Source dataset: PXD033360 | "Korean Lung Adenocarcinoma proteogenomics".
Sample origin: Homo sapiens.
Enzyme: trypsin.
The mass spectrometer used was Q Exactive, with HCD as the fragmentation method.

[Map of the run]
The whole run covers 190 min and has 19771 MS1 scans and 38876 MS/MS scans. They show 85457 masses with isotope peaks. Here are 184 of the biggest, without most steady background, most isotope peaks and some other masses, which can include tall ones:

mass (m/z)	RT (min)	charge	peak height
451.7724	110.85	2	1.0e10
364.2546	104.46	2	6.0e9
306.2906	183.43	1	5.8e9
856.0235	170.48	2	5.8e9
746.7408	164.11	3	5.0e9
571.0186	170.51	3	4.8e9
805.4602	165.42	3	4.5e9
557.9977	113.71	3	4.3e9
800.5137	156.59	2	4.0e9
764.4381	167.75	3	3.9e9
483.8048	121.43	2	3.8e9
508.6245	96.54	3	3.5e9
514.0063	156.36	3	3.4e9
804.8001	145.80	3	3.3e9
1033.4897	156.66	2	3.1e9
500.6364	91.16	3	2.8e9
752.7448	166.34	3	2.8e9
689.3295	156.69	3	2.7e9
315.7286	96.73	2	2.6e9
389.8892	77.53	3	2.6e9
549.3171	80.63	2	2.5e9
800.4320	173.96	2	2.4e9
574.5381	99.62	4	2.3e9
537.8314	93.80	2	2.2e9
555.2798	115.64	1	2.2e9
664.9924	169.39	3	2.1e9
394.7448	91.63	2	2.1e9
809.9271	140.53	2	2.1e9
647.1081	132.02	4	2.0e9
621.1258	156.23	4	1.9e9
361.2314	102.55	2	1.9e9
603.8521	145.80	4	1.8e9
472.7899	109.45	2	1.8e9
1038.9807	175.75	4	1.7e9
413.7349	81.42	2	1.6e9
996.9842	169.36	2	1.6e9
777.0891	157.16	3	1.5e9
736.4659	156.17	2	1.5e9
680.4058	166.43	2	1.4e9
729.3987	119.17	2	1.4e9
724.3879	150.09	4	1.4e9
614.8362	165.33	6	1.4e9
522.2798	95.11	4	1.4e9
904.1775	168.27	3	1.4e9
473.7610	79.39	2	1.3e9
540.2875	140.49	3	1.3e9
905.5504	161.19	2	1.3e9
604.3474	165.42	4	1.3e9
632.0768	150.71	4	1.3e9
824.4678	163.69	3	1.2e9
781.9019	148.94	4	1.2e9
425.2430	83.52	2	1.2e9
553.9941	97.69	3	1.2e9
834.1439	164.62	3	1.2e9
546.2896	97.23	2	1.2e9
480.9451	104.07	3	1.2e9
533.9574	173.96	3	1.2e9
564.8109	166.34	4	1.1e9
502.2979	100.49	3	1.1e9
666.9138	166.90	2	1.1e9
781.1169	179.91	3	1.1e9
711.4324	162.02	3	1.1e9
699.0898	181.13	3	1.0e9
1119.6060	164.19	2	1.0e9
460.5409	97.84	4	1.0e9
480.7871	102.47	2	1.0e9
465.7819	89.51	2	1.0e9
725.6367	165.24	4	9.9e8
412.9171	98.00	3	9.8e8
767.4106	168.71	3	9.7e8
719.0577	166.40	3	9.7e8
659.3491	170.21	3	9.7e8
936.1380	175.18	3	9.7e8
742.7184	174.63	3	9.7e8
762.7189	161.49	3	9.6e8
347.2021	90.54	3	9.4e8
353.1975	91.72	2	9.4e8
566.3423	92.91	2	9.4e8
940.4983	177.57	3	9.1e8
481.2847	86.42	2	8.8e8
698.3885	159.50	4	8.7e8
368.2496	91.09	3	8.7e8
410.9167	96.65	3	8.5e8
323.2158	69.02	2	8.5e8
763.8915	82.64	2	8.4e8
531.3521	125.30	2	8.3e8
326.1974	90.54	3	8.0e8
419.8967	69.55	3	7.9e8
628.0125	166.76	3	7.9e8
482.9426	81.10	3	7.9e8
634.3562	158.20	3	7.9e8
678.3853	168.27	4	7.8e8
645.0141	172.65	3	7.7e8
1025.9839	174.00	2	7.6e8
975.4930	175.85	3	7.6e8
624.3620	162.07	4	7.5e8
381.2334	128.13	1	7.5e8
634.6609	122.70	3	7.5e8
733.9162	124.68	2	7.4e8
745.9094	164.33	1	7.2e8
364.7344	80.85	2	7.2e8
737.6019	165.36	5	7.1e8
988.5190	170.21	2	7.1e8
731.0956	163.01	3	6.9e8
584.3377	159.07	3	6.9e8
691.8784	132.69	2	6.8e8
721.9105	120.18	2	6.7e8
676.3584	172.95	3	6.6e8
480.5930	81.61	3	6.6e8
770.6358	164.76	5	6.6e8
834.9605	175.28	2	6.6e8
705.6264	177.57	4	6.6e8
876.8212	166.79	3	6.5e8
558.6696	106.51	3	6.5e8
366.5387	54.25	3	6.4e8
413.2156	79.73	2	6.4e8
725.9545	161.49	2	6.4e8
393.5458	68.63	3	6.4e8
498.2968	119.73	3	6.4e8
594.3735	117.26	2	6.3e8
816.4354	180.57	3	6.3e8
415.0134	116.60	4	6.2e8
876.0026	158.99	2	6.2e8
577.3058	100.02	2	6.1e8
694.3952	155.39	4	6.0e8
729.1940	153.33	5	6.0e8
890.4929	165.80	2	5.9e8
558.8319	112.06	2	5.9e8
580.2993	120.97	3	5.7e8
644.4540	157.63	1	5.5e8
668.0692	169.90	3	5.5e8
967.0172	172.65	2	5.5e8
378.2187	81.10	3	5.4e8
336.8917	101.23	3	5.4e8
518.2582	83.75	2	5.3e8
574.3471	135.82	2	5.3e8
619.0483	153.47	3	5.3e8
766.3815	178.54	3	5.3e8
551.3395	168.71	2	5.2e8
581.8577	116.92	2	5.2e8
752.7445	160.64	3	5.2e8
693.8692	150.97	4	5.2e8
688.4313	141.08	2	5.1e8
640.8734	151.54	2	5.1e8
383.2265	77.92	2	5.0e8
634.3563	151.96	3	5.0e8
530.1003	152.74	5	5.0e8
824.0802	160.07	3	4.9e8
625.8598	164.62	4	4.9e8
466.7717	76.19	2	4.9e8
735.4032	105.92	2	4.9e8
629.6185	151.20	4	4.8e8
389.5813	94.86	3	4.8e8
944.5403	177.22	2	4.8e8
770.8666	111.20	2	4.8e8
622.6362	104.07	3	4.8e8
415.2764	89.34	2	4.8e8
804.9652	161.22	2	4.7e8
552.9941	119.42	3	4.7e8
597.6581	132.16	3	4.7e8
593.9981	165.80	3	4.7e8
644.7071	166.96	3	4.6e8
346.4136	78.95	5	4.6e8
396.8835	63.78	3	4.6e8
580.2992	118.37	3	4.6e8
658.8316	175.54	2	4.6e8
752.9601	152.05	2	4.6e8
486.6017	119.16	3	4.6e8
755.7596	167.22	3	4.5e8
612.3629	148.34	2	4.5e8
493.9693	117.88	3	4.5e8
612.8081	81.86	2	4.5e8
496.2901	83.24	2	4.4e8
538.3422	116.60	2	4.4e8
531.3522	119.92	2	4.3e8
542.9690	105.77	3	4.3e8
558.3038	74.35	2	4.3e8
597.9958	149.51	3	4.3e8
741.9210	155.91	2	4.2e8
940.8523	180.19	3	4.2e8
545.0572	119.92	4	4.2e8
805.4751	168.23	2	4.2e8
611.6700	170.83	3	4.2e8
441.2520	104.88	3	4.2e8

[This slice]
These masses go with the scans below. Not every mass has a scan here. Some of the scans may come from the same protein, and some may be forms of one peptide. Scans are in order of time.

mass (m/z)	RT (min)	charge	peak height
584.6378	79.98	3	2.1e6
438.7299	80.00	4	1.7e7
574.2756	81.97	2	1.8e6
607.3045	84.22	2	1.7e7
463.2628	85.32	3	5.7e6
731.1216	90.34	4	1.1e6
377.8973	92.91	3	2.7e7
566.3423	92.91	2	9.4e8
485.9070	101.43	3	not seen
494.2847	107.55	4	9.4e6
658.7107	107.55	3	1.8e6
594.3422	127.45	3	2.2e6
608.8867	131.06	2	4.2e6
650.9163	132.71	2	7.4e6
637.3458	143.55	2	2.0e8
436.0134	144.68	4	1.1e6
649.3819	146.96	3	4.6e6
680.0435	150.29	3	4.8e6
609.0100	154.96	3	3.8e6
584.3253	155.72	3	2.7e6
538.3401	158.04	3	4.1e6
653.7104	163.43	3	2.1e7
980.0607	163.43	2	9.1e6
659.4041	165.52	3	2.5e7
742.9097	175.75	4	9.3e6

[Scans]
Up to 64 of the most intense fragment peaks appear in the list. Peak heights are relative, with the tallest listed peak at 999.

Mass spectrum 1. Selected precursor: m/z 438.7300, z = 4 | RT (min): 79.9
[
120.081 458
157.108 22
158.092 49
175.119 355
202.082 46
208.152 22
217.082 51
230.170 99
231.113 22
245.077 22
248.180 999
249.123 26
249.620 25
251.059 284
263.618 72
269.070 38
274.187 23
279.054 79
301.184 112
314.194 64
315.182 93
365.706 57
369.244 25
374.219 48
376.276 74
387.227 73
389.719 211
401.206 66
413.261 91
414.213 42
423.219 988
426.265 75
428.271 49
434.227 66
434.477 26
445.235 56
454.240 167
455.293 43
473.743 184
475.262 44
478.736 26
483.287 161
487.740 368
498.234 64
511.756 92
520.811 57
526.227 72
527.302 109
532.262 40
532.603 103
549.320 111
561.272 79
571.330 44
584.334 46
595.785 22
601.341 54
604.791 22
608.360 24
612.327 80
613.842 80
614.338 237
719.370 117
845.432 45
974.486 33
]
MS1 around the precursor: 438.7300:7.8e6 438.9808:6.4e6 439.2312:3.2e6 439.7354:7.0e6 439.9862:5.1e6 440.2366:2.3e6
Putative peptide: [+229.1629]-RGGETDEFSNVRR (high, 99%)
Peak labels: 175.12 (y1 +R) | 389.72 (y6++) | 454.24 (y7++ +E) | 511.76 (y8++ +D) | 315.18 (b4++) | 365.71 (b5++ +T) | 845.43 (b6 +D) | 423.22 (b6++) | 487.74 (b7++ +E) | 561.27 (b8++ +F) | 604.79 (b9++ +S) | 157.11 (y1-H2O) | 158.09 (y1-NH3) | 314.19 (y2-NH3) | 413.26 (y3-NH3) | 527.30 (y4-NH3) | 614.34 (y5-NH3) | 445.24 (y7-H2O++) | 426.27 (b2-NH3) | 483.29 (b3-NH3) | 612.33 (b4-NH3) | 414.21 (b6-H2O++) | 478.74 (b7-H2O++) | 595.79 (b9-H2O++) | 434.23 (parent-H2O++++) | 434.48 (parent-NH3++++) | 202.08 (int. SN) | 217.08 (int. TD) | 245.08 (int. DE) | 120.08 (imm F) | 230.17 (whole tag)

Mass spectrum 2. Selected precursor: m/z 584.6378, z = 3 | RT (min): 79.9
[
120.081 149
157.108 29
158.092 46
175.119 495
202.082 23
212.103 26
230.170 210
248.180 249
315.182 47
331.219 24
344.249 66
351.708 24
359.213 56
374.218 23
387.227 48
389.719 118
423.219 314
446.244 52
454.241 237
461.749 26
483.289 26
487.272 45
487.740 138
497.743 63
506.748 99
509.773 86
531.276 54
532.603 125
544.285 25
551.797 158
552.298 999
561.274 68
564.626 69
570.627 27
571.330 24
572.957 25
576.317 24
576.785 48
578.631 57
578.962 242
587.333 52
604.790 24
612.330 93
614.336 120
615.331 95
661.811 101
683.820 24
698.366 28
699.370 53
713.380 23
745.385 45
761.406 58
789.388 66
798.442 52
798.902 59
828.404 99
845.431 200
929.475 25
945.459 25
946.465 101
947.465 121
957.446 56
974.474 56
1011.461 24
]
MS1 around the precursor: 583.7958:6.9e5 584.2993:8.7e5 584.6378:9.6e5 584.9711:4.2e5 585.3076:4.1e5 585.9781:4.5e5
The same neutral mass as scan 1, in a different charge state and at about the same time. The peaks in common include scan 1's b6, b6++, b7++, b8++, b9++, y1, y6++ and y7++.
Putative peptide: [+229.1629]-RGGETDEFSNVRR (high, 99%)
Peak labels: 175.12 (y1 +R) | 331.22 (y2 +R) | 389.72 (y6++) | 454.24 (y7++ +E) | 683.82 (y12++) | 315.18 (b4++) | 845.43 (b6 +TD) | 423.22 (b6++) | 974.47 (b7 +E) | 487.74 (b7++) | 561.27 (b8++ +F) | 604.79 (b9++ +S) | 661.81 (b10++ +N) | 157.11 (y1-H2O) | 158.09 (y1-NH3) | 614.34 (y5-NH3) | 761.41 (y6-NH3) | 483.29 (b3-NH3) | 612.33 (b4-NH3) | 713.38 (b5-NH3) | 828.40 (b6-NH3) | 957.45 (b7-NH3) | 578.63 (parent-H2O+++) | 578.96 (parent-NH3+++) | 202.08 (int. SN) | 120.08 (imm F) | 230.17 (whole tag)

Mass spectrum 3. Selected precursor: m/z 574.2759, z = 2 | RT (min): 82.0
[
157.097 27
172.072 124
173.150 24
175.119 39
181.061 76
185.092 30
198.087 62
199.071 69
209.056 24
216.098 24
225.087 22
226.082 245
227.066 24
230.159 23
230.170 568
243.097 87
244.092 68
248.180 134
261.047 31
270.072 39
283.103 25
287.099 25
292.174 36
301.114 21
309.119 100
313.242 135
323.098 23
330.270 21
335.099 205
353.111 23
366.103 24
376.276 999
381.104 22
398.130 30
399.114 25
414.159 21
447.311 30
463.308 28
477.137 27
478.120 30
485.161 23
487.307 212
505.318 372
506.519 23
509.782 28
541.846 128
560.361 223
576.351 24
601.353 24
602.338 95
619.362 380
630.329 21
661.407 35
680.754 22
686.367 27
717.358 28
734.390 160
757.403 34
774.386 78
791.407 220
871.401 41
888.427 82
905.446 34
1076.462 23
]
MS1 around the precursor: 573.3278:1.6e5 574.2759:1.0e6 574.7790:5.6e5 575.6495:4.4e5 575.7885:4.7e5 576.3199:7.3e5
Putative peptide: [+42.0106]-AENGDNEK[+229.1629] (high, 99%)
Peak labels: 376.28 (y1 +K[+229.1629]) | 505.32 (y2 +E) | 619.36 (y3 +N) | 734.39 (y4 +D) | 791.41 (y5 +G) | 905.45 (y6 +N) | 243.10 (b2 +[+42.0106]-AE) | 414.16 (b4 +NG) | 487.31 (y2-H2O) | 601.35 (y3-H2O) | 602.34 (y3-NH3) | 717.36 (y4-NH3) | 774.39 (y5-NH3) | 888.43 (y6-NH3) | 225.09 (b2-H2O) | 172.07 (int. NG) | 216.10 (int. EN-CO) | 226.08 (int. EN-H2O) | 244.09 (int. EN) | 283.10 (int. ENG-H2O) | 287.10 (int. NGD) | 301.11 (int. ENG) | 230.17 (whole tag)

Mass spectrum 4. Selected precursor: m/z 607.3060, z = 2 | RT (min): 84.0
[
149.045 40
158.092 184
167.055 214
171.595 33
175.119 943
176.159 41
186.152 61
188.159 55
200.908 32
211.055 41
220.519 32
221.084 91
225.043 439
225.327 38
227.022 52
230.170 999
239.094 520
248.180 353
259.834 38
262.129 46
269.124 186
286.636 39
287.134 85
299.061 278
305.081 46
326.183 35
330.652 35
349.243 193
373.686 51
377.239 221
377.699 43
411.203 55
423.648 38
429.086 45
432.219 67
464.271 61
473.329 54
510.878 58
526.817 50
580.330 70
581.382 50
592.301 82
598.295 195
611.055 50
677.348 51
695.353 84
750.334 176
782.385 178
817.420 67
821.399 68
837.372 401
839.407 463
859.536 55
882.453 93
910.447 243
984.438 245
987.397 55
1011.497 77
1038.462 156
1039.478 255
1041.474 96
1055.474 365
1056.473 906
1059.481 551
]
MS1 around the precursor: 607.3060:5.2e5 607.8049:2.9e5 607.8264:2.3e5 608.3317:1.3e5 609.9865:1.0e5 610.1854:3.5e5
Putative peptide: [+229.1629]-FSGSSSGAER (high, 99%)
Peak labels: 175.12 (y1 +R) | 432.22 (y4 +GAE) | 750.33 (y8) | 837.37 (y9 +S) | 377.24 (b1 +[+229.1629]-F) | 464.27 (b2 +S) | 695.35 (b5 +GSS) | 782.39 (b6 +S) | 839.41 (b7 +G) | 910.45 (b8 +A) | 1039.48 (b9 +E) | 158.09 (y1-NH3) | 287.13 (y2-NH3) | 677.35 (b5-H2O) | 821.40 (b7-H2O) | 349.24 (a1) | 882.45 (a8) | 1011.50 (a9) | 598.30 (parent-H2O++) | 230.17 (whole tag)

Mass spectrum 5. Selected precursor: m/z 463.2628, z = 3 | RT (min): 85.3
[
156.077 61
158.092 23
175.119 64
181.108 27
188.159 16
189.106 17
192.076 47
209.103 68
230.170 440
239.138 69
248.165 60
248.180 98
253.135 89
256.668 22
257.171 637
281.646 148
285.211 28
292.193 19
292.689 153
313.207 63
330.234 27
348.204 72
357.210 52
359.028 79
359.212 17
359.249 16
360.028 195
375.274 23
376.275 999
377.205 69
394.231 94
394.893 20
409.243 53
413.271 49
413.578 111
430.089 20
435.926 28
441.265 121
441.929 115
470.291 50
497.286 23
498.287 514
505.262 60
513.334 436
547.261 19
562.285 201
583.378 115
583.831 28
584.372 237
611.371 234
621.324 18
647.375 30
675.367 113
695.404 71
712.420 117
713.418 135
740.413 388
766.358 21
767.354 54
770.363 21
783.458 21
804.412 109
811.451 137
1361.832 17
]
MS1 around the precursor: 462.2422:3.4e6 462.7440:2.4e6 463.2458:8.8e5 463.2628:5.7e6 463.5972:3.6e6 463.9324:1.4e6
Putative peptide: [+229.1629]-M[+15.9949]QGLEAHK[+229.1629] (high, 99%)
Peak labels: 376.28 (y1 +K[+229.1629]) | 513.33 (y2 +H) | 257.17 (y2++) | 584.37 (y3 +A) | 292.69 (y3++) | 713.42 (y4 +E) | 357.21 (y4++) | 377.21 (b1 +[+229.1629]-M[+15.9949]) | 505.26 (b2 +Q) | 562.29 (b3 +G) | 675.37 (b4 +L) | 804.41 (b5 +E) | 359.25 (y1-NH3) | 695.40 (y4-H2O) | 348.20 (y4-H2O++) | 497.29 (y7-H2O++) | 441.27 (b2-CH4SO) | 498.29 (b3-CH4SO) | 611.37 (b4-CH4SO) | 740.41 (b5-CH4SO) | 811.45 (b6-CH4SO) | 647.38 (a4) | 441.93 (parent-CH4SO+++) | 181.11 (int. AH-CO) | 209.10 (int. AH) | 230.17 (whole tag)

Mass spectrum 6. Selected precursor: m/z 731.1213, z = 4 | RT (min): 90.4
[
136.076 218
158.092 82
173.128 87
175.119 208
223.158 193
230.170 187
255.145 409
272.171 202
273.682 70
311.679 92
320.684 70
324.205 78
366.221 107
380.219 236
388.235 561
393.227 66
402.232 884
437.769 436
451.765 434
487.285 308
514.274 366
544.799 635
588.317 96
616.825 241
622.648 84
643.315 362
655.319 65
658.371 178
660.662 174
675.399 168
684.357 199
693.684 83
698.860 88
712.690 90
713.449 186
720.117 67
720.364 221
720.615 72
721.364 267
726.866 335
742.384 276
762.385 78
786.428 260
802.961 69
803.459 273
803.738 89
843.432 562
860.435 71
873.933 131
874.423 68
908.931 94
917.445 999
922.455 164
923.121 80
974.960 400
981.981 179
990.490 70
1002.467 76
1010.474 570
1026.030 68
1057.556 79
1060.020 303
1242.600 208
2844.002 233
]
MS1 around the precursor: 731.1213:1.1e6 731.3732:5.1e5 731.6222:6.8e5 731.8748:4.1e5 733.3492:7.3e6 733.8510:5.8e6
Putative peptide: [+229.1629]-RSTTQVADSGYQRGENVTVENQPR (high, 99%)
Peak labels: 175.12 (y1 +R) | 272.17 (y2 +P) | 514.27 (y4 +NQ) | 643.32 (y5 +E) | 742.38 (y6 +V) | 843.43 (y7 +T) | 1242.60 (y11) | 873.93 (y15++) | 917.45 (y16++ +S) | 974.96 (y17++ +D) | 1010.47 (y18++ +A) | 1060.02 (y19++ +V) | 675.40 (b4) | 803.46 (b5 +Q) | 402.23 (b5++) | 451.77 (b6++ +V) | 487.29 (b7++ +A) | 544.80 (b8++ +D) | 588.32 (b9++ +S) | 616.83 (b10++ +G) | 762.39 (b12++ +YQ) | 622.65 (b15+++ +RGE) | 990.49 (b16++ +N) | 660.66 (b16+++) | 693.68 (b17+++ +V) | 158.09 (y1-NH3) | 255.15 (y2-NH3) | 908.93 (y16-NH3++) | 658.37 (b4-NH3) | 786.43 (b5-NH3) | 393.23 (b5-H2O++) | 860.44 (b14-NH3++) | 981.98 (b16-NH3++) | 726.87 (parent-NH3++++) | 136.08 (imm Y) | 230.17 (whole tag)

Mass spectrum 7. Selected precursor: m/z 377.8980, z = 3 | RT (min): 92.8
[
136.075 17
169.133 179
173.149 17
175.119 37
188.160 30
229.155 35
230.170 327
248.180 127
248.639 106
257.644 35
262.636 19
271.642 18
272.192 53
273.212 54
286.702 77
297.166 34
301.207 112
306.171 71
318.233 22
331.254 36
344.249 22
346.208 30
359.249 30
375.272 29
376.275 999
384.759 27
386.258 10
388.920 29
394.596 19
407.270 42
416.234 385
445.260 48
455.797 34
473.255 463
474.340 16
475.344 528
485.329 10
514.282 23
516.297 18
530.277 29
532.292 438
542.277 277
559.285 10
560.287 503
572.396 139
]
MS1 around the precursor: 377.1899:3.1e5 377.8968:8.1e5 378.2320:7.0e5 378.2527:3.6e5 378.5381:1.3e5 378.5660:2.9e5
Putative peptide: [+229.1629]-ADGSPVK[+229.1629] (high, 99%)
Peak labels: 376.28 (y1 +K[+229.1629]) | 475.34 (y2 +V) | 572.40 (y3 +P) | 286.70 (y3++) | 301.21 (b1 +[+229.1629]-A) | 416.23 (b2 +D) | 473.26 (b3 +G) | 560.29 (b4 +S) | 359.25 (y1-NH3) | 542.28 (b4-H2O) | 273.21 (a1) | 445.26 (a3) | 532.29 (a4) | 230.17 (whole tag)

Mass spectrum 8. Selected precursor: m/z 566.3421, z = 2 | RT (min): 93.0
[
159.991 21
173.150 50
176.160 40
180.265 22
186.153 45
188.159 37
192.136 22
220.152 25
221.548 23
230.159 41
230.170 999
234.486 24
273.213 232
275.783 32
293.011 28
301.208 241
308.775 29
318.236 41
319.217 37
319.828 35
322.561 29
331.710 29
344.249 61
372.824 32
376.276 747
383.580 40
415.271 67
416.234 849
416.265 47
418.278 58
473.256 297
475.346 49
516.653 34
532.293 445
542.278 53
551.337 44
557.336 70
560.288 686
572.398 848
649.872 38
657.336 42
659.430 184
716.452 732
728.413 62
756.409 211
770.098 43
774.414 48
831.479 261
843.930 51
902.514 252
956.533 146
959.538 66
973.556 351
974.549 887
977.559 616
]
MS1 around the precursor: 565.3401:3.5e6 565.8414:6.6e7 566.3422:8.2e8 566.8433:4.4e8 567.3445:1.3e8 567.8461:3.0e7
Same neutral mass as scan 7, in a different charge state and at about the same time. Shared peaks include that scan's b1, b2, b3, b4, y1, y2 and y3.
Putative peptide: [+229.1629]-ADGSPVK[+229.1629] (high, 99%)
Peak labels: 376.28 (y1 +K[+229.1629]) | 475.35 (y2 +V) | 572.40 (y3 +P) | 659.43 (y4 +S) | 716.45 (y5 +G) | 831.48 (y6 +D) | 301.21 (b1 +[+229.1629]-A) | 416.23 (b2 +D) | 473.26 (b3 +G) | 560.29 (b4 +S) | 657.34 (b5 +P) | 756.41 (b6 +V) | 542.28 (b4-H2O) | 273.21 (a1) | 532.29 (a4) | 728.41 (a6) | 557.34 (parent-H2O++) | 230.17 (whole tag)

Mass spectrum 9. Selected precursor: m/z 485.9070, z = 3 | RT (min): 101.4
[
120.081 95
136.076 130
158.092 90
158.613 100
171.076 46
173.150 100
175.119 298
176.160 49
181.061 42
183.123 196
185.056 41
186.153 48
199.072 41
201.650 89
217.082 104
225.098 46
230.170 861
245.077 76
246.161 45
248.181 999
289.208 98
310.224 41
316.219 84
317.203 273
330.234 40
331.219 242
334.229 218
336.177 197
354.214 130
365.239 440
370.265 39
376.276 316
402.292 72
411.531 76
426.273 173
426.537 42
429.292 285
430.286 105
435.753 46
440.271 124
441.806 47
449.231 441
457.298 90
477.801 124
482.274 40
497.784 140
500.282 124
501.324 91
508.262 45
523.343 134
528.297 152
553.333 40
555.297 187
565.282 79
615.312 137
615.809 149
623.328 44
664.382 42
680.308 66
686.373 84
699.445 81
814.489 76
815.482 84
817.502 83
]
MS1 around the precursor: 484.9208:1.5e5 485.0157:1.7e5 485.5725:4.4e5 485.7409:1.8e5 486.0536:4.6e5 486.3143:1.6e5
Putative peptide: unknown

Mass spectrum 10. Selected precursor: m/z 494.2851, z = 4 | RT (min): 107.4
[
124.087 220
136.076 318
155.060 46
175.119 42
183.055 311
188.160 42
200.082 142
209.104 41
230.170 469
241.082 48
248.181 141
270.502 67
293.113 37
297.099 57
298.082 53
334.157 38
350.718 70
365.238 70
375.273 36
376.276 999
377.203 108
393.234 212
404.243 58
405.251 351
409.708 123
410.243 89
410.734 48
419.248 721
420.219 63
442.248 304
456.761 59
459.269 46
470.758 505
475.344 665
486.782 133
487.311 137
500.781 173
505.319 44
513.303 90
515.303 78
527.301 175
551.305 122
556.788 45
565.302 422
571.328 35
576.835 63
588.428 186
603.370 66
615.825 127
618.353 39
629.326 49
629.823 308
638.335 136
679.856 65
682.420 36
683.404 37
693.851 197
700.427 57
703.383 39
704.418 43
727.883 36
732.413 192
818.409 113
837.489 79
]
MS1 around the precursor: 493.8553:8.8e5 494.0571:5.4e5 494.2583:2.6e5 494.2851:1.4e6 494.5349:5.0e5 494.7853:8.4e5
Putative peptide: [+229.1629]-RNISHYEEQLVK[+229.1629] (high, 99%)
Peak labels: 376.28 (y1 +K[+229.1629]) | 475.34 (y2 +V) | 588.43 (y3 +L) | 700.43 (b4) | 350.72 (b4++) | 837.49 (b5 +H) | 419.25 (b5++) | 500.78 (b6++ +Y) | 565.30 (b7++ +E) | 377.20 (b7+++) | 629.82 (b8++ +E) | 420.22 (b8+++) | 693.85 (b9++ +Q) | 682.42 (b4-H2O) | 683.40 (b4-NH3) | 410.24 (b5-H2O++) | 410.73 (b5-NH3++) | 556.79 (b7-NH3++) | 293.11 (int. YE) | 136.08 (imm Y) | 230.17 (whole tag)

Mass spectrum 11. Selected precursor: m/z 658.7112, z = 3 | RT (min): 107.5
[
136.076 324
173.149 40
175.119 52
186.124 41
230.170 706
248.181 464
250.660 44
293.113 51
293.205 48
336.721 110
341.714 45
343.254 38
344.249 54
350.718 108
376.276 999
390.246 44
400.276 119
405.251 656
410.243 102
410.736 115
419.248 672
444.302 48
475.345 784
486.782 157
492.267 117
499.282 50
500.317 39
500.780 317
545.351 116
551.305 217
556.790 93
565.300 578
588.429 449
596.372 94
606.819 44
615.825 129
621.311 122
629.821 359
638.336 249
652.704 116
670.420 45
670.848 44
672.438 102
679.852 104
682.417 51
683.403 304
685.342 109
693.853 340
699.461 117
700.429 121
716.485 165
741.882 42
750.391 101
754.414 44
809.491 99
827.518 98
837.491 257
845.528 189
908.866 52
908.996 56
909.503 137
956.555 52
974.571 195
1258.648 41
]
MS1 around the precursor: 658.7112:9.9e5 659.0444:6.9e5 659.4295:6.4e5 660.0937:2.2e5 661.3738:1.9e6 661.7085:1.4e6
Same neutral mass as scan 10, at another charge and at about the same time. Recurring here: scan 10's b5++, b6++, b7++, b8++, b9++, y1, y2 and y3.
Putative peptide: [+229.1629]-RNISHYEEQLVK[+229.1629] (high, 99%)
Peak labels: 376.28 (y1 +K[+229.1629]) | 475.35 (y2 +V) | 588.43 (y3 +L) | 716.49 (y4 +Q) | 845.53 (y5 +E) | 974.57 (y6 +E) | 500.32 (b2 +[+229.1629]-RN) | 250.66 (b2++) | 700.43 (b4 +IS) | 350.72 (b4++) | 837.49 (b5 +H) | 419.25 (b5++) | 500.78 (b6++ +Y) | 565.30 (b7++ +E) | 1258.65 (b8 +E) | 629.82 (b8++) | 693.85 (b9++ +Q) | 750.39 (b10++ +L) | 699.46 (y4-NH3) | 827.52 (y5-H2O) | 956.56 (y6-H2O) | 596.37 (b3-NH3) | 682.42 (b4-H2O) | 683.40 (b4-NH3) | 341.71 (b4-H2O++) | 410.24 (b5-H2O++) | 410.74 (b5-NH3++) | 492.27 (b6-NH3++) | 556.79 (b7-NH3++) | 621.31 (b8-NH3++) | 685.34 (b9-NH3++) | 741.88 (b10-NH3++) | 672.44 (a4) | 809.49 (a5) | 652.70 (parent-H2O+++) | 293.11 (int. YE) | 136.08 (imm Y) | 230.17 (whole tag)

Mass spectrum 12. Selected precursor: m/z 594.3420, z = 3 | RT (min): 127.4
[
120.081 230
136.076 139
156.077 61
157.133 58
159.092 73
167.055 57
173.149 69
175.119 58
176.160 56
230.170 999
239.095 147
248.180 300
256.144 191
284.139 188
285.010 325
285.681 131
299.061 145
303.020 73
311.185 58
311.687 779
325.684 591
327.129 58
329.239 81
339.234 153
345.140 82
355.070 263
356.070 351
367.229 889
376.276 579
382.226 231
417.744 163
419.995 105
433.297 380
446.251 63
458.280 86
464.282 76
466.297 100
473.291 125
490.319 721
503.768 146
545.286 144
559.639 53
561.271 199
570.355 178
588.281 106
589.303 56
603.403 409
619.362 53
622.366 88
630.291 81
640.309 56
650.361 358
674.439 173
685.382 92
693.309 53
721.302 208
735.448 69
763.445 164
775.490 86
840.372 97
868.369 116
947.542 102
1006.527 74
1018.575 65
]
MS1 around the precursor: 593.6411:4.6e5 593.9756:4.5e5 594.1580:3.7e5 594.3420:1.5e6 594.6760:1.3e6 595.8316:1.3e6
Putative peptide: [+229.1629]-HPWIAGDTALNK[+229.1629] (high, 99%)
Peak labels: 376.28 (y1 +K[+229.1629]) | 490.32 (y2 +N) | 603.40 (y3 +L) | 674.44 (y4 +A) | 775.49 (y5 +T) | 947.54 (y7 +GD) | 1018.58 (y8 +A) | 367.23 (b1 +[+229.1629]-H) | 464.28 (b2 +P) | 650.36 (b3 +W) | 325.68 (b3++) | 763.45 (b4 +I) | 382.23 (b4++) | 417.74 (b5++ +A) | 446.25 (b6++ +G) | 1006.53 (b7 +D) | 503.77 (b7++) | 473.29 (y2-NH3) | 545.29 (b8-H2O++) | 339.23 (a1) | 622.37 (a3) | 735.45 (a4) | 256.14 (int. PW-CO) | 284.14 (int. PW) | 345.14 (int. AGDT) | 640.31 (int. PWIAGD) | 159.09 (imm W) | 230.17 (whole tag)

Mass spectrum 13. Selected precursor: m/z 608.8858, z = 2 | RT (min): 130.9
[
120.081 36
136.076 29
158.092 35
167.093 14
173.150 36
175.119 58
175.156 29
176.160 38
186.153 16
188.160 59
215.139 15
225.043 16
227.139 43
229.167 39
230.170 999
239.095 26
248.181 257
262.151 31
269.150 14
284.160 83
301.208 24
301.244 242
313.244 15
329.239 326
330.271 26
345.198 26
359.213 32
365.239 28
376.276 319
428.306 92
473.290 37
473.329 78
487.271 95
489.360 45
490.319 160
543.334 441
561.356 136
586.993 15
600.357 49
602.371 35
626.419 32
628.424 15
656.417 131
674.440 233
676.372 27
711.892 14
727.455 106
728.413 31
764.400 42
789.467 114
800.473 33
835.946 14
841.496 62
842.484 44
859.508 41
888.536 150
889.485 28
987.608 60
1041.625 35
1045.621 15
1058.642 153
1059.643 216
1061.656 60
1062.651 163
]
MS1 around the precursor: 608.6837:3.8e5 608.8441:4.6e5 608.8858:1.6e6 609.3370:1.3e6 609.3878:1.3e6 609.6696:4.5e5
Putative peptide: [+229.1629]-VVDLANK[+229.1629] (high, 99%)
Peak labels: 376.28 (y1 +K[+229.1629]) | 490.32 (y2 +N) | 561.36 (y3 +A) | 674.44 (y4 +L) | 789.47 (y5 +D) | 888.54 (y6 +V) | 329.24 (b1 +[+229.1629]-V) | 428.31 (b2 +V) | 543.33 (b3 +D) | 656.42 (b4 +L) | 727.46 (b5 +A) | 841.50 (b6 +N) | 473.29 (y2-NH3) | 301.24 (a1) | 628.42 (a4) | 230.17 (whole tag)

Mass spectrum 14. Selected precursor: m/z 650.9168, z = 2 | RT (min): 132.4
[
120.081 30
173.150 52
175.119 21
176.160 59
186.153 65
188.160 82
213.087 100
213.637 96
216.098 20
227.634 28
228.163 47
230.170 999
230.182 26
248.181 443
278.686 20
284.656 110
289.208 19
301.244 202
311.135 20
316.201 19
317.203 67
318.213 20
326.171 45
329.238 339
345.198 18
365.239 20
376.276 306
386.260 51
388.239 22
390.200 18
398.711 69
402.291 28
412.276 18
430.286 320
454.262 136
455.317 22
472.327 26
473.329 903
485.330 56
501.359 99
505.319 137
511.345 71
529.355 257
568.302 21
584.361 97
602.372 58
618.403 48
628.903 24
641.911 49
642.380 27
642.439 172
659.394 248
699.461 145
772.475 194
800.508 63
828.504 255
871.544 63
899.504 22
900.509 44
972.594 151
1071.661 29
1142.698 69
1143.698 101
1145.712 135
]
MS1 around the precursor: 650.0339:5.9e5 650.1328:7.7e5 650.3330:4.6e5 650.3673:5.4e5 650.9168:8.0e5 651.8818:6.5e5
Putative peptide: [+229.1629]-VTVLGQ[+0.9840]PK[+229.1629] (high, 99%)
Peak labels: 376.28 (y1 +K[+229.1629]) | 473.33 (y2 +P) | 602.37 (y3 +Q[+0.9840]) | 659.39 (y4 +G) | 772.48 (y5 +L) | 871.54 (y6 +V) | 972.59 (y7 +T) | 329.24 (b1 +[+229.1629]-V) | 430.29 (b2 +T) | 529.36 (b3 +V) | 642.44 (b4 +L) | 699.46 (b5 +G) | 828.50 (b6 +Q[+0.9840]) | 455.32 (y2-H2O) | 584.36 (y3-H2O) | 412.28 (b2-H2O) | 511.35 (b3-H2O) | 301.24 (a1) | 402.29 (a2) | 501.36 (a3) | 800.51 (a6) | 641.91 (parent-H2O++) | 230.17 (whole tag)

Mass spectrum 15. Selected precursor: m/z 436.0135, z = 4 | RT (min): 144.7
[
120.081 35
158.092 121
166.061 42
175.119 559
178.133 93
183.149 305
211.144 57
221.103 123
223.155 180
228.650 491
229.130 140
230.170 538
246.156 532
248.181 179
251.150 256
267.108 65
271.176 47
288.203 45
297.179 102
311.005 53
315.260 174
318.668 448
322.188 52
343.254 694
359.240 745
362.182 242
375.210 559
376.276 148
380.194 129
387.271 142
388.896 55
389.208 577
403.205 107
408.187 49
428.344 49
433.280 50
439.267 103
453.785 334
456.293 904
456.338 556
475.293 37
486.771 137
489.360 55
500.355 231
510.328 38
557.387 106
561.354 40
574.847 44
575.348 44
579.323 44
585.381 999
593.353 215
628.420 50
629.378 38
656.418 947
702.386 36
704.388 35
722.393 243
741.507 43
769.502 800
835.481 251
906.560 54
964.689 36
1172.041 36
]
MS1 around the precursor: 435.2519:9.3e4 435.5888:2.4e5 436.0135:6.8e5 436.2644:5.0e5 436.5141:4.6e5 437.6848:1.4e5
Putative peptide: [+229.1629]-LLEALHLEHPIAR (high, 99%)
Peak labels: 175.12 (y1 +R) | 246.16 (y2 +A) | 359.24 (y3 +I) | 456.29 (y4 +P) | 228.65 (y4++) | 593.35 (y5 +H) | 297.18 (y5++) | 722.39 (y6 +E) | 835.48 (y7 +L) | 486.77 (y8++ +H) | 343.25 (b1 +[+229.1629]-L) | 456.34 (b2 +L) | 585.38 (b3 +E) | 656.42 (b4 +A) | 769.50 (b5 +L) | 906.56 (b6 +H) | 453.79 (b6++) | 510.33 (b7++ +L) | 574.85 (b8++ +E) | 158.09 (y1-NH3) | 229.13 (y2-NH3) | 439.27 (y4-NH3) | 704.39 (y6-H2O) | 315.26 (a1) | 428.34 (a2) | 557.39 (a3) | 628.42 (a4) | 741.51 (a5) | 183.15 (int. PI-CO) | 211.14 (int. PI) | 223.16 (int. LH-CO) | 251.15 (int. LH) | 267.11 (int. EH) | 322.19 (int. ALH) | 362.18 (int. HLE-H2O) | 380.19 (int. HLE) | 230.17 (whole tag) | 575.35 (b8++ iso1)

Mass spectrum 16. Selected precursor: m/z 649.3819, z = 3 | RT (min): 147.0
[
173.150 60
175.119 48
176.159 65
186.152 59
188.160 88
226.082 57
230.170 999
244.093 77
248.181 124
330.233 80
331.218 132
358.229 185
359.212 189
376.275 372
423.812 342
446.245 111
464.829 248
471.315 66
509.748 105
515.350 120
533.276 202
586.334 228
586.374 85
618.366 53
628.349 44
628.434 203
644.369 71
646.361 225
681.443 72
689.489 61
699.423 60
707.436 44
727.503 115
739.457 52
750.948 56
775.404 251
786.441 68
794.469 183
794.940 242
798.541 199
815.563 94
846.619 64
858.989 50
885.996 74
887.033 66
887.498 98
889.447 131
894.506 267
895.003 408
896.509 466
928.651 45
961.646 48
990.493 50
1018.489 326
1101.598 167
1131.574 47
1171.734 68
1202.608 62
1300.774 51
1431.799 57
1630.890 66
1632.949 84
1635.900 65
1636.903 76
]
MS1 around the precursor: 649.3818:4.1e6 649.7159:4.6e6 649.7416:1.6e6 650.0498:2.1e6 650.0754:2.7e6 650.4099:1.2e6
Putative peptide: [+229.1629]-ESSIENEIAVLRK[+229.1629] (high, 99%)
Peak labels: 376.28 (y1 +K[+229.1629]) | 815.56 (y5) | 928.65 (y6 +I) | 464.83 (y6++) | 1171.73 (y8 +NE) | 586.37 (y8++) | 1300.77 (y9 +E) | 707.44 (y10++ +I) | 750.95 (y11++ +S) | 794.47 (y12++ +S) | 359.21 (b1 +[+229.1629]-E) | 446.25 (b2 +S) | 533.28 (b3 +S) | 646.36 (b4 +I) | 775.40 (b5 +E) | 889.45 (b6 +N) | 1018.49 (b7 +E) | 1131.57 (b8 +I) | 1202.61 (b9 +A) | 515.35 (y2-NH3) | 628.43 (y3-NH3) | 727.50 (y4-NH3) | 798.54 (y5-NH3) | 628.35 (b4-H2O) | 331.22 (a1) | 618.37 (a4) | 990.49 (a7) | 226.08 (int. EN-H2O) | 244.09 (int. EN) | 230.17 (whole tag)
Apparently also in the isolation window: [+229.1629]-QIDLSTVDLK[+229.1629]K[+229.1629] (3+, m/z 649.74): 471.32 (b2) | 699.42 (b4) | 846.62 (y3) | 887.50 (b6) | 961.65 (y4) | 1101.60 (b8)

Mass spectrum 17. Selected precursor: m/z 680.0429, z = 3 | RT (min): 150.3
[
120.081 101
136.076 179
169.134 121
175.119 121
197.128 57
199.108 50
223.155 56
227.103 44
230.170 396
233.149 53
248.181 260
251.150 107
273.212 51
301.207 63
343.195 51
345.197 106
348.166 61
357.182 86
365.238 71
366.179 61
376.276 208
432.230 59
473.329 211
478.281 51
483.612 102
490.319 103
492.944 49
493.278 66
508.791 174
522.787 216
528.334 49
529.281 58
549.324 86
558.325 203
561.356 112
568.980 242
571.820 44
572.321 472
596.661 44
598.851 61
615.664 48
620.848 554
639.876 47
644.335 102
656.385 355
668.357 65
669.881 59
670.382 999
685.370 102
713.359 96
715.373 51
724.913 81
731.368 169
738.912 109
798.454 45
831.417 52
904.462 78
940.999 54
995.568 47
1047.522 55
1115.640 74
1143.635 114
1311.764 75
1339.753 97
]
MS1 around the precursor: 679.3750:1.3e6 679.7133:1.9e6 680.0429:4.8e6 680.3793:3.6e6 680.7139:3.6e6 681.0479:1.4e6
Putative peptide: [+229.1629]-DSPRYPVVPVHLDTTI (high, 99%)
Peak labels: 233.15 (y2 +TI) | 345.20 (b1 +[+229.1629]-D) | 432.23 (b2 +S) | 529.28 (b3 +P) | 343.20 (b4++ +R) | 522.79 (b7++ +YPV) | 1143.64 (b8 +V) | 572.32 (b8++) | 620.85 (b9++ +P) | 1339.75 (b10 +V) | 670.38 (b10++) | 738.91 (b11++ +H) | 668.36 (b4-NH3) | 831.42 (b5-NH3) | 1115.64 (a8) | 1311.76 (a10) | 366.18 (int. HLD) | 136.08 (imm Y) | 230.17 (whole tag)

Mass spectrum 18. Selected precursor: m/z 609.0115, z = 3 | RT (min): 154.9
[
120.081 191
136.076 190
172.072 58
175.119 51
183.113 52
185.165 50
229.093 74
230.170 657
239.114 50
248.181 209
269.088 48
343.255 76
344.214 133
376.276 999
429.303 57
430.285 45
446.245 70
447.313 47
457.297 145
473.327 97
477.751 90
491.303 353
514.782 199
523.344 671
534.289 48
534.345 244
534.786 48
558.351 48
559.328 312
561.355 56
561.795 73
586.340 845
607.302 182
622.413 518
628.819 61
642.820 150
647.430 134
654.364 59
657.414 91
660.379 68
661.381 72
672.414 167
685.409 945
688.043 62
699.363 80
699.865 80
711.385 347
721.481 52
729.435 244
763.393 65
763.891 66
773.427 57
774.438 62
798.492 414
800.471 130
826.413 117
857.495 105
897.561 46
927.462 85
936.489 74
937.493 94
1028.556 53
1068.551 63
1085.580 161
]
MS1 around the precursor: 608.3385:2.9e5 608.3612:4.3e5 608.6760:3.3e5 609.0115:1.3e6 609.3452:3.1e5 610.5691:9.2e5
Putative peptide: [+229.1629]-NLEVIVTN[+0.9840]GYDK[+229.1629] picked at isotope +1 (fairly high, 90%)
Peak labels: 376.28 (y1 +K[+229.1629]) | 491.30 (y2 +D) | 654.36 (y3 +Y) | 711.39 (y4 +G) | 826.41 (y5 +N[+0.9840]) | 927.46 (y6 +T) | 344.21 (b1 +[+229.1629]-N) | 457.30 (b2 +L) | 586.34 (b3 +E) | 685.41 (b4 +V) | 798.49 (b5 +I) | 897.56 (b6 +V) | 561.80 (y8-NH3++) | 429.30 (a2) | 558.35 (a3) | 657.41 (a4) | 136.08 (imm Y) | 230.17 (whole tag)

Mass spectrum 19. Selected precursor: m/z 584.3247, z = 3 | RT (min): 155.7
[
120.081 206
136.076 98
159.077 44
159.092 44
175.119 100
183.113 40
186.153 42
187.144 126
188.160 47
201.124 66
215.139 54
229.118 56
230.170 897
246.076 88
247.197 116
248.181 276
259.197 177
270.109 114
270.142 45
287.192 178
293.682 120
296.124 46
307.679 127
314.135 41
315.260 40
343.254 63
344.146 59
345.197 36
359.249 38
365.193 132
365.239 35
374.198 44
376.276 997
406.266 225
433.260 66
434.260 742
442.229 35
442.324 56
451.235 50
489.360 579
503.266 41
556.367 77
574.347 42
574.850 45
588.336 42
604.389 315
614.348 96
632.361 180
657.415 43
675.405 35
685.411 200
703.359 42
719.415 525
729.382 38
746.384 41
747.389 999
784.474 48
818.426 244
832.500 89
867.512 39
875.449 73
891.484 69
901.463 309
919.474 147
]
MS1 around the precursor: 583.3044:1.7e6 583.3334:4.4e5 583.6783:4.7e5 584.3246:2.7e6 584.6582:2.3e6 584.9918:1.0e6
Putative peptide: [+229.1629]-GFPTDATLDDIK[+229.1629] (high, 99%)
Peak labels: 376.28 (y1 +K[+229.1629]) | 489.36 (y2 +I) | 604.39 (y3 +D) | 719.42 (y4 +D) | 832.50 (y5 +L) | 287.19 (b1 +[+229.1629]-G) | 434.26 (b2 +F) | 632.36 (b4 +PT) | 747.39 (b5 +D) | 818.43 (b6 +A) | 919.47 (b7 +T) | 359.25 (y1-NH3) | 614.35 (b4-H2O) | 729.38 (b5-H2O) | 901.46 (b7-H2O) | 259.20 (a1) | 406.27 (a2) | 891.48 (a7) | 187.14 (int. TL-CO) | 201.12 (int. LD-CO) | 215.14 (int. TL) | 229.12 (int. LD) | 296.12 (int. PTD-H2O) | 314.14 (int. PTD) | 344.15 (int. LDD) | 120.08 (imm F) | 230.17 (whole tag)

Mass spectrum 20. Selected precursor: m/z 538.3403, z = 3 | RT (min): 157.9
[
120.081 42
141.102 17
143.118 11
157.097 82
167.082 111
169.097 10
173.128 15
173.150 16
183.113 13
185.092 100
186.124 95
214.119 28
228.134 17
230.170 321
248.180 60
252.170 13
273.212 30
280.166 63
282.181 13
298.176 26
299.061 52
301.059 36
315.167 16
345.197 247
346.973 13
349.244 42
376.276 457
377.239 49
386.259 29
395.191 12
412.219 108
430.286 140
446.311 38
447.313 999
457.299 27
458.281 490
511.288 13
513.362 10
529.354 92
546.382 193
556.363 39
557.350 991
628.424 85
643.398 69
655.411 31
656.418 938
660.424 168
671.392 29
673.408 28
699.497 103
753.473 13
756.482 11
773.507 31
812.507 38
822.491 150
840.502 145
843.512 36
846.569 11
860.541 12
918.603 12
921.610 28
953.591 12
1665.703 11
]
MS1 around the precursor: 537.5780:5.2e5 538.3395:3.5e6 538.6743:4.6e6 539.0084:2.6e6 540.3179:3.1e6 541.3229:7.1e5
Putative peptide: [+229.1629]-DIVVPSLNVAK[+229.1629] (high, 99%)
Peak labels: 376.28 (y1 +K[+229.1629]) | 447.31 (y2 +A) | 546.38 (y3 +V) | 660.42 (y4 +N) | 773.51 (y5 +L) | 860.54 (y6 +S) | 345.20 (b1 +[+229.1629]-D) | 458.28 (b2 +I) | 557.35 (b3 +V) | 656.42 (b4 +V) | 753.47 (b5 +P) | 840.50 (b6 +S) | 953.59 (b7 +L) | 643.40 (y4-NH3) | 756.48 (y5-NH3) | 843.51 (y6-NH3) | 822.49 (b6-H2O) | 430.29 (a2) | 529.35 (a3) | 628.42 (a4) | 812.51 (a6) | 157.10 (int. PS-CO) | 167.08 (int. PS-H2O) | 185.09 (int. PS) | 186.12 (int. NV-CO) | 214.12 (int. NV) | 228.13 (int. LN) | 280.17 (int. PSL-H2O) | 298.18 (int. PSL) | 315.17 (int. SLN) | 412.22 (int. PSLN) | 511.29 (int. PSLNV) | 230.17 (whole tag)

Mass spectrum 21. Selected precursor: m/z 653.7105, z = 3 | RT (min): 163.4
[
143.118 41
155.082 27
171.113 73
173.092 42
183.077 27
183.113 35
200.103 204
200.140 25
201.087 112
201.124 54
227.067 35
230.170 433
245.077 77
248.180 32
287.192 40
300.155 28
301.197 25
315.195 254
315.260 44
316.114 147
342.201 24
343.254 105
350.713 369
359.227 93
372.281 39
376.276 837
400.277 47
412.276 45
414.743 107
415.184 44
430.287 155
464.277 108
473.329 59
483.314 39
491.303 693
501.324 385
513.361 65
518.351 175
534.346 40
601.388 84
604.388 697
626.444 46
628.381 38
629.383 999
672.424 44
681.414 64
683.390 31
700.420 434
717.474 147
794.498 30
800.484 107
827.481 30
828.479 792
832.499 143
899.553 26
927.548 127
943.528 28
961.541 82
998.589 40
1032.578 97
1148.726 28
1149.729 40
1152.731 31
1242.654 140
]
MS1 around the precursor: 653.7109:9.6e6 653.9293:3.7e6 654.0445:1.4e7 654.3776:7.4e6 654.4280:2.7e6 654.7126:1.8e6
Putative peptide: [+229.1629]-LSAQAQVAEDILDK[+229.1629] (high, 99%)
Peak labels: 376.28 (y1 +K[+229.1629]) | 491.30 (y2 +D) | 604.39 (y3 +L) | 717.47 (y4 +I) | 832.50 (y5 +D) | 961.54 (y6 +E) | 1032.58 (y7 +A) | 343.25 (b1 +[+229.1629]-L) | 430.29 (b2 +S) | 501.32 (b3 +A) | 629.38 (b4 +Q) | 700.42 (b5 +A) | 828.48 (b6 +Q) | 927.55 (b7 +V) | 998.59 (b8 +A) | 1242.65 (b10 +ED) | 943.53 (y6-H2O) | 412.28 (b2-H2O) | 483.31 (b3-H2O) | 683.39 (b5-NH3) | 315.26 (a1) | 473.33 (a3) | 601.39 (a4) | 672.42 (a5) | 800.48 (a6) | 899.55 (a7) | 143.12 (int. VA-CO) | 171.11 (int. VA) | 173.09 (int. AE-CO) | 183.08 (int. AE-H2O) | 200.10 (int. AQ) | 201.09 (int. AE) | 227.07 (int. ED-H2O) | 245.08 (int. ED) | 300.16 (int. VAE) | 316.11 (int. AED) | 342.20 (int. DIL) | 415.18 (int. VAED) | 230.17 (whole tag)
Apparently also in the isolation window: [+229.1629]-GILLFGTK[+229.1629] (2+, m/z 653.93): 400.28 (b2) | 513.36 (b3) | 534.35 (y3) | 626.44 (b4) | 681.41 (y4) | 794.50 (y5)

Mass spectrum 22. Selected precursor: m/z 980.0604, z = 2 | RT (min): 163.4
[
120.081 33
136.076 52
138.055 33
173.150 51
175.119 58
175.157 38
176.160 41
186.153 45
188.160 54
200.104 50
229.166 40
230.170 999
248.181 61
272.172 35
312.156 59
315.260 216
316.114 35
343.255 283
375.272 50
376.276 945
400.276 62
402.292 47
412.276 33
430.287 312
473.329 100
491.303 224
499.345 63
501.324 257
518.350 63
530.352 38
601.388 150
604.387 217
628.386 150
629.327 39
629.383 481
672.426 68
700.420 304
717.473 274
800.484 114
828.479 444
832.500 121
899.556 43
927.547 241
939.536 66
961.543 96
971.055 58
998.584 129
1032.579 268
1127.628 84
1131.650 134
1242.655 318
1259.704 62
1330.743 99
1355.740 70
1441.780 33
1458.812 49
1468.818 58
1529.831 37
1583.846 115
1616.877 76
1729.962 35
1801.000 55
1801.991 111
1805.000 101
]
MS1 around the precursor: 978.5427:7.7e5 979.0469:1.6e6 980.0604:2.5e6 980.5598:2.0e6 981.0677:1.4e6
Same neutral mass as scan 21, at another charge and at about the same time. Shared peaks include scan 21's b10, y1, y2, y3, y4, y5, y6 and y7.
Putative peptide: [+229.1629]-LSAQAQVAEDILDK[+229.1629] (high, 99%)
Peak labels: 376.28 (y1 +K[+229.1629]) | 491.30 (y2 +D) | 604.39 (y3 +L) | 717.47 (y4 +I) | 832.50 (y5 +D) | 961.54 (y6 +E) | 1032.58 (y7 +A) | 1131.65 (y8 +V) | 1259.70 (y9 +Q) | 1330.74 (y10 +A) | 1458.81 (y11 +Q) | 1529.83 (y12 +A) | 1616.88 (y13 +S) | 343.26 (b1 +[+229.1629]-L) | 430.29 (b2 +S) | 501.32 (b3 +A) | 629.38 (b4 +Q) | 700.42 (b5 +A) | 828.48 (b6 +Q) | 927.55 (b7 +V) | 998.58 (b8 +A) | 1127.63 (b9 +E) | 1242.66 (b10 +D) | 1355.74 (b11 +I) | 1468.82 (b12 +L) | 1583.85 (b13 +D) | 1441.78 (y11-NH3) | 412.28 (b2-H2O) | 315.26 (a1) | 402.29 (a2) | 473.33 (a3) | 601.39 (a4) | 672.43 (a5) | 800.48 (a6) | 899.56 (a7) | 971.06 (parent-H2O++) | 200.10 (int. AQ) | 316.11 (int. AED) | 230.17 (whole tag)

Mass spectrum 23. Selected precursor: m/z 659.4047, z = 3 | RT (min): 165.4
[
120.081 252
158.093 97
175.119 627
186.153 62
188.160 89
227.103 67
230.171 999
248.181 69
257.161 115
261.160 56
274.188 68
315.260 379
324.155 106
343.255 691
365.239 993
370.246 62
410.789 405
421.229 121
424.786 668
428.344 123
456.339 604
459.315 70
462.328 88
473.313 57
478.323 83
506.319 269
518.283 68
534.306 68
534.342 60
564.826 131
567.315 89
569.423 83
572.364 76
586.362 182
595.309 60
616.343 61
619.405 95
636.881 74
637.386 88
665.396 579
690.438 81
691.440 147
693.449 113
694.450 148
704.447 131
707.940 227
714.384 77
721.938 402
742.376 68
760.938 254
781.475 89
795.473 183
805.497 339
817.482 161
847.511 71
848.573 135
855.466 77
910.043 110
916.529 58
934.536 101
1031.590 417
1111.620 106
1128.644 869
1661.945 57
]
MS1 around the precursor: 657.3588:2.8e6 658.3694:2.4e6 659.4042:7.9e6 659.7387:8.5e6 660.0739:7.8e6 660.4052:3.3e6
Putative peptide: [+229.1629]-ILK[+229.1629]LC[+57.0215]QDIFLVR (low, 50%)
Peak labels: 175.12 (y1 +R) | 274.19 (y2 +V) | 534.34 (y4 +FL) | 760.94 (y10++) | 817.48 (y11++ +L) | 343.26 (b1 +[+229.1629]-I) | 456.34 (b2 +L) | 665.40 (b7++) | 721.94 (b8++ +I) | 795.47 (b9++ +F) | 158.09 (y1-NH3) | 257.16 (y2-NH3) | 370.25 (y3-NH3) | 315.26 (a1) | 428.34 (a2) | 473.31 (int. IFLV) | 120.08 (imm F) | 230.17 (whole tag)

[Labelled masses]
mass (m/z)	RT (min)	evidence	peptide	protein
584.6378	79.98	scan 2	[+229.1629]-RGGETDEFSNVRR	ACBD5
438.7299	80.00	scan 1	[+229.1629]-RGGETDEFSNVRR	ACBD5
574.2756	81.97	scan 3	[+42.0106]-AENGDNEK[+229.1629]	SSB
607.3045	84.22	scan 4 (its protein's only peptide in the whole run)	[+229.1629]-FSGSSSGAER	IGLV4-69 (rests on one peptide)
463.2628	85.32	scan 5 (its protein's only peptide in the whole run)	[+229.1629]-M[+15.9949]QGLEAHK[+229.1629]	SLC25A1 (rests on one peptide)
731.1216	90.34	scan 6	[+229.1629]-RSTTQVADSGYQRGENVTVENQPR	EXOC4
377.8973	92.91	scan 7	[+229.1629]-ADGSPVK[+229.1629]	Immunoglobulin lambda-1 light chain (P0DOX8) (or a close relative)
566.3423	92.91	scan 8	[+229.1629]-ADGSPVK[+229.1629]	Immunoglobulin lambda-1 light chain (P0DOX8) (or a close relative)
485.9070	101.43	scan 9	unknown	-
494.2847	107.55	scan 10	[+229.1629]-RNISHYEEQLVK[+229.1629]	PRKAR2A
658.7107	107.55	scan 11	[+229.1629]-RNISHYEEQLVK[+229.1629]	PRKAR2A
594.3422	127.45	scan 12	[+229.1629]-HPWIAGDTALNK[+229.1629]	CAMK1D
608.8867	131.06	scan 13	[+229.1629]-VVDLANK[+229.1629]	ESRP1
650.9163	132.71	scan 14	[+229.1629]-VTVLGQ[+0.9840]PK[+229.1629]	Immunoglobulin lambda-1 light chain (P0DOX8) (or a close relative)
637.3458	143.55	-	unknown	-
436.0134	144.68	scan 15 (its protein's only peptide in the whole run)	[+229.1629]-LLEALHLEHPIAR	BBS10 (rests on one peptide)
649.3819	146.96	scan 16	[+229.1629]-ESSIENEIAVLRK[+229.1629]	CAMK1D
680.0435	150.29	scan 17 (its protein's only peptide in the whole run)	[+229.1629]-DSPRYPVVPVHLDTTI	RNASE3 (rests on one peptide)
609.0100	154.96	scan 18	[+229.1629]-NLEVIVTN[+0.9840]GYDK[+229.1629] picked at isotope +1	ACBD5
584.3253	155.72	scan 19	[+229.1629]-GFPTDATLDDIK[+229.1629]	SSB
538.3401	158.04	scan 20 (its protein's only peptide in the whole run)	[+229.1629]-DIVVPSLNVAK[+229.1629]	EXOC3 (rests on one peptide)
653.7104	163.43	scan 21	[+229.1629]-LSAQAQVAEDILDK[+229.1629]	GAPVD1
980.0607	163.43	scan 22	[+229.1629]-LSAQAQVAEDILDK[+229.1629]	GAPVD1
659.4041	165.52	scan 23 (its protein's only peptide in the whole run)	[+229.1629]-ILK[+229.1629]LC[+57.0215]QDIFLVR (uncertain)	PIEZO1, if the peptide is right (rests on one peptide)
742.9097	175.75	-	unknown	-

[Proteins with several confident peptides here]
- Scans 1, 2 and 18: 2 peptides of Acyl-CoA-binding domain-containing protein 5 (ACBD5, Q5T8D3). These scans cover residues 230-241 and 396-408 of its 534 residues.
- Scans 3 and 19: 2 peptides of Lupus La protein (SSB, P05455). These scans cover residues 2-9 and 117-128 of its 408 residues.
- Scans 7, 8 and 14: 2 peptides of Immunoglobulin lambda-1 light chain (P0DOX8). These scans cover residues 107-114 and 154-160 of its 216 residues. Each could also come from a close relative.
- Scans 12 and 16: 2 peptides of Calcium/calmodulin-dependent protein kinase type 1D (CAMK1D, Q8IU85). These scans cover residues 63-75 and 276-287 of its 385 residues.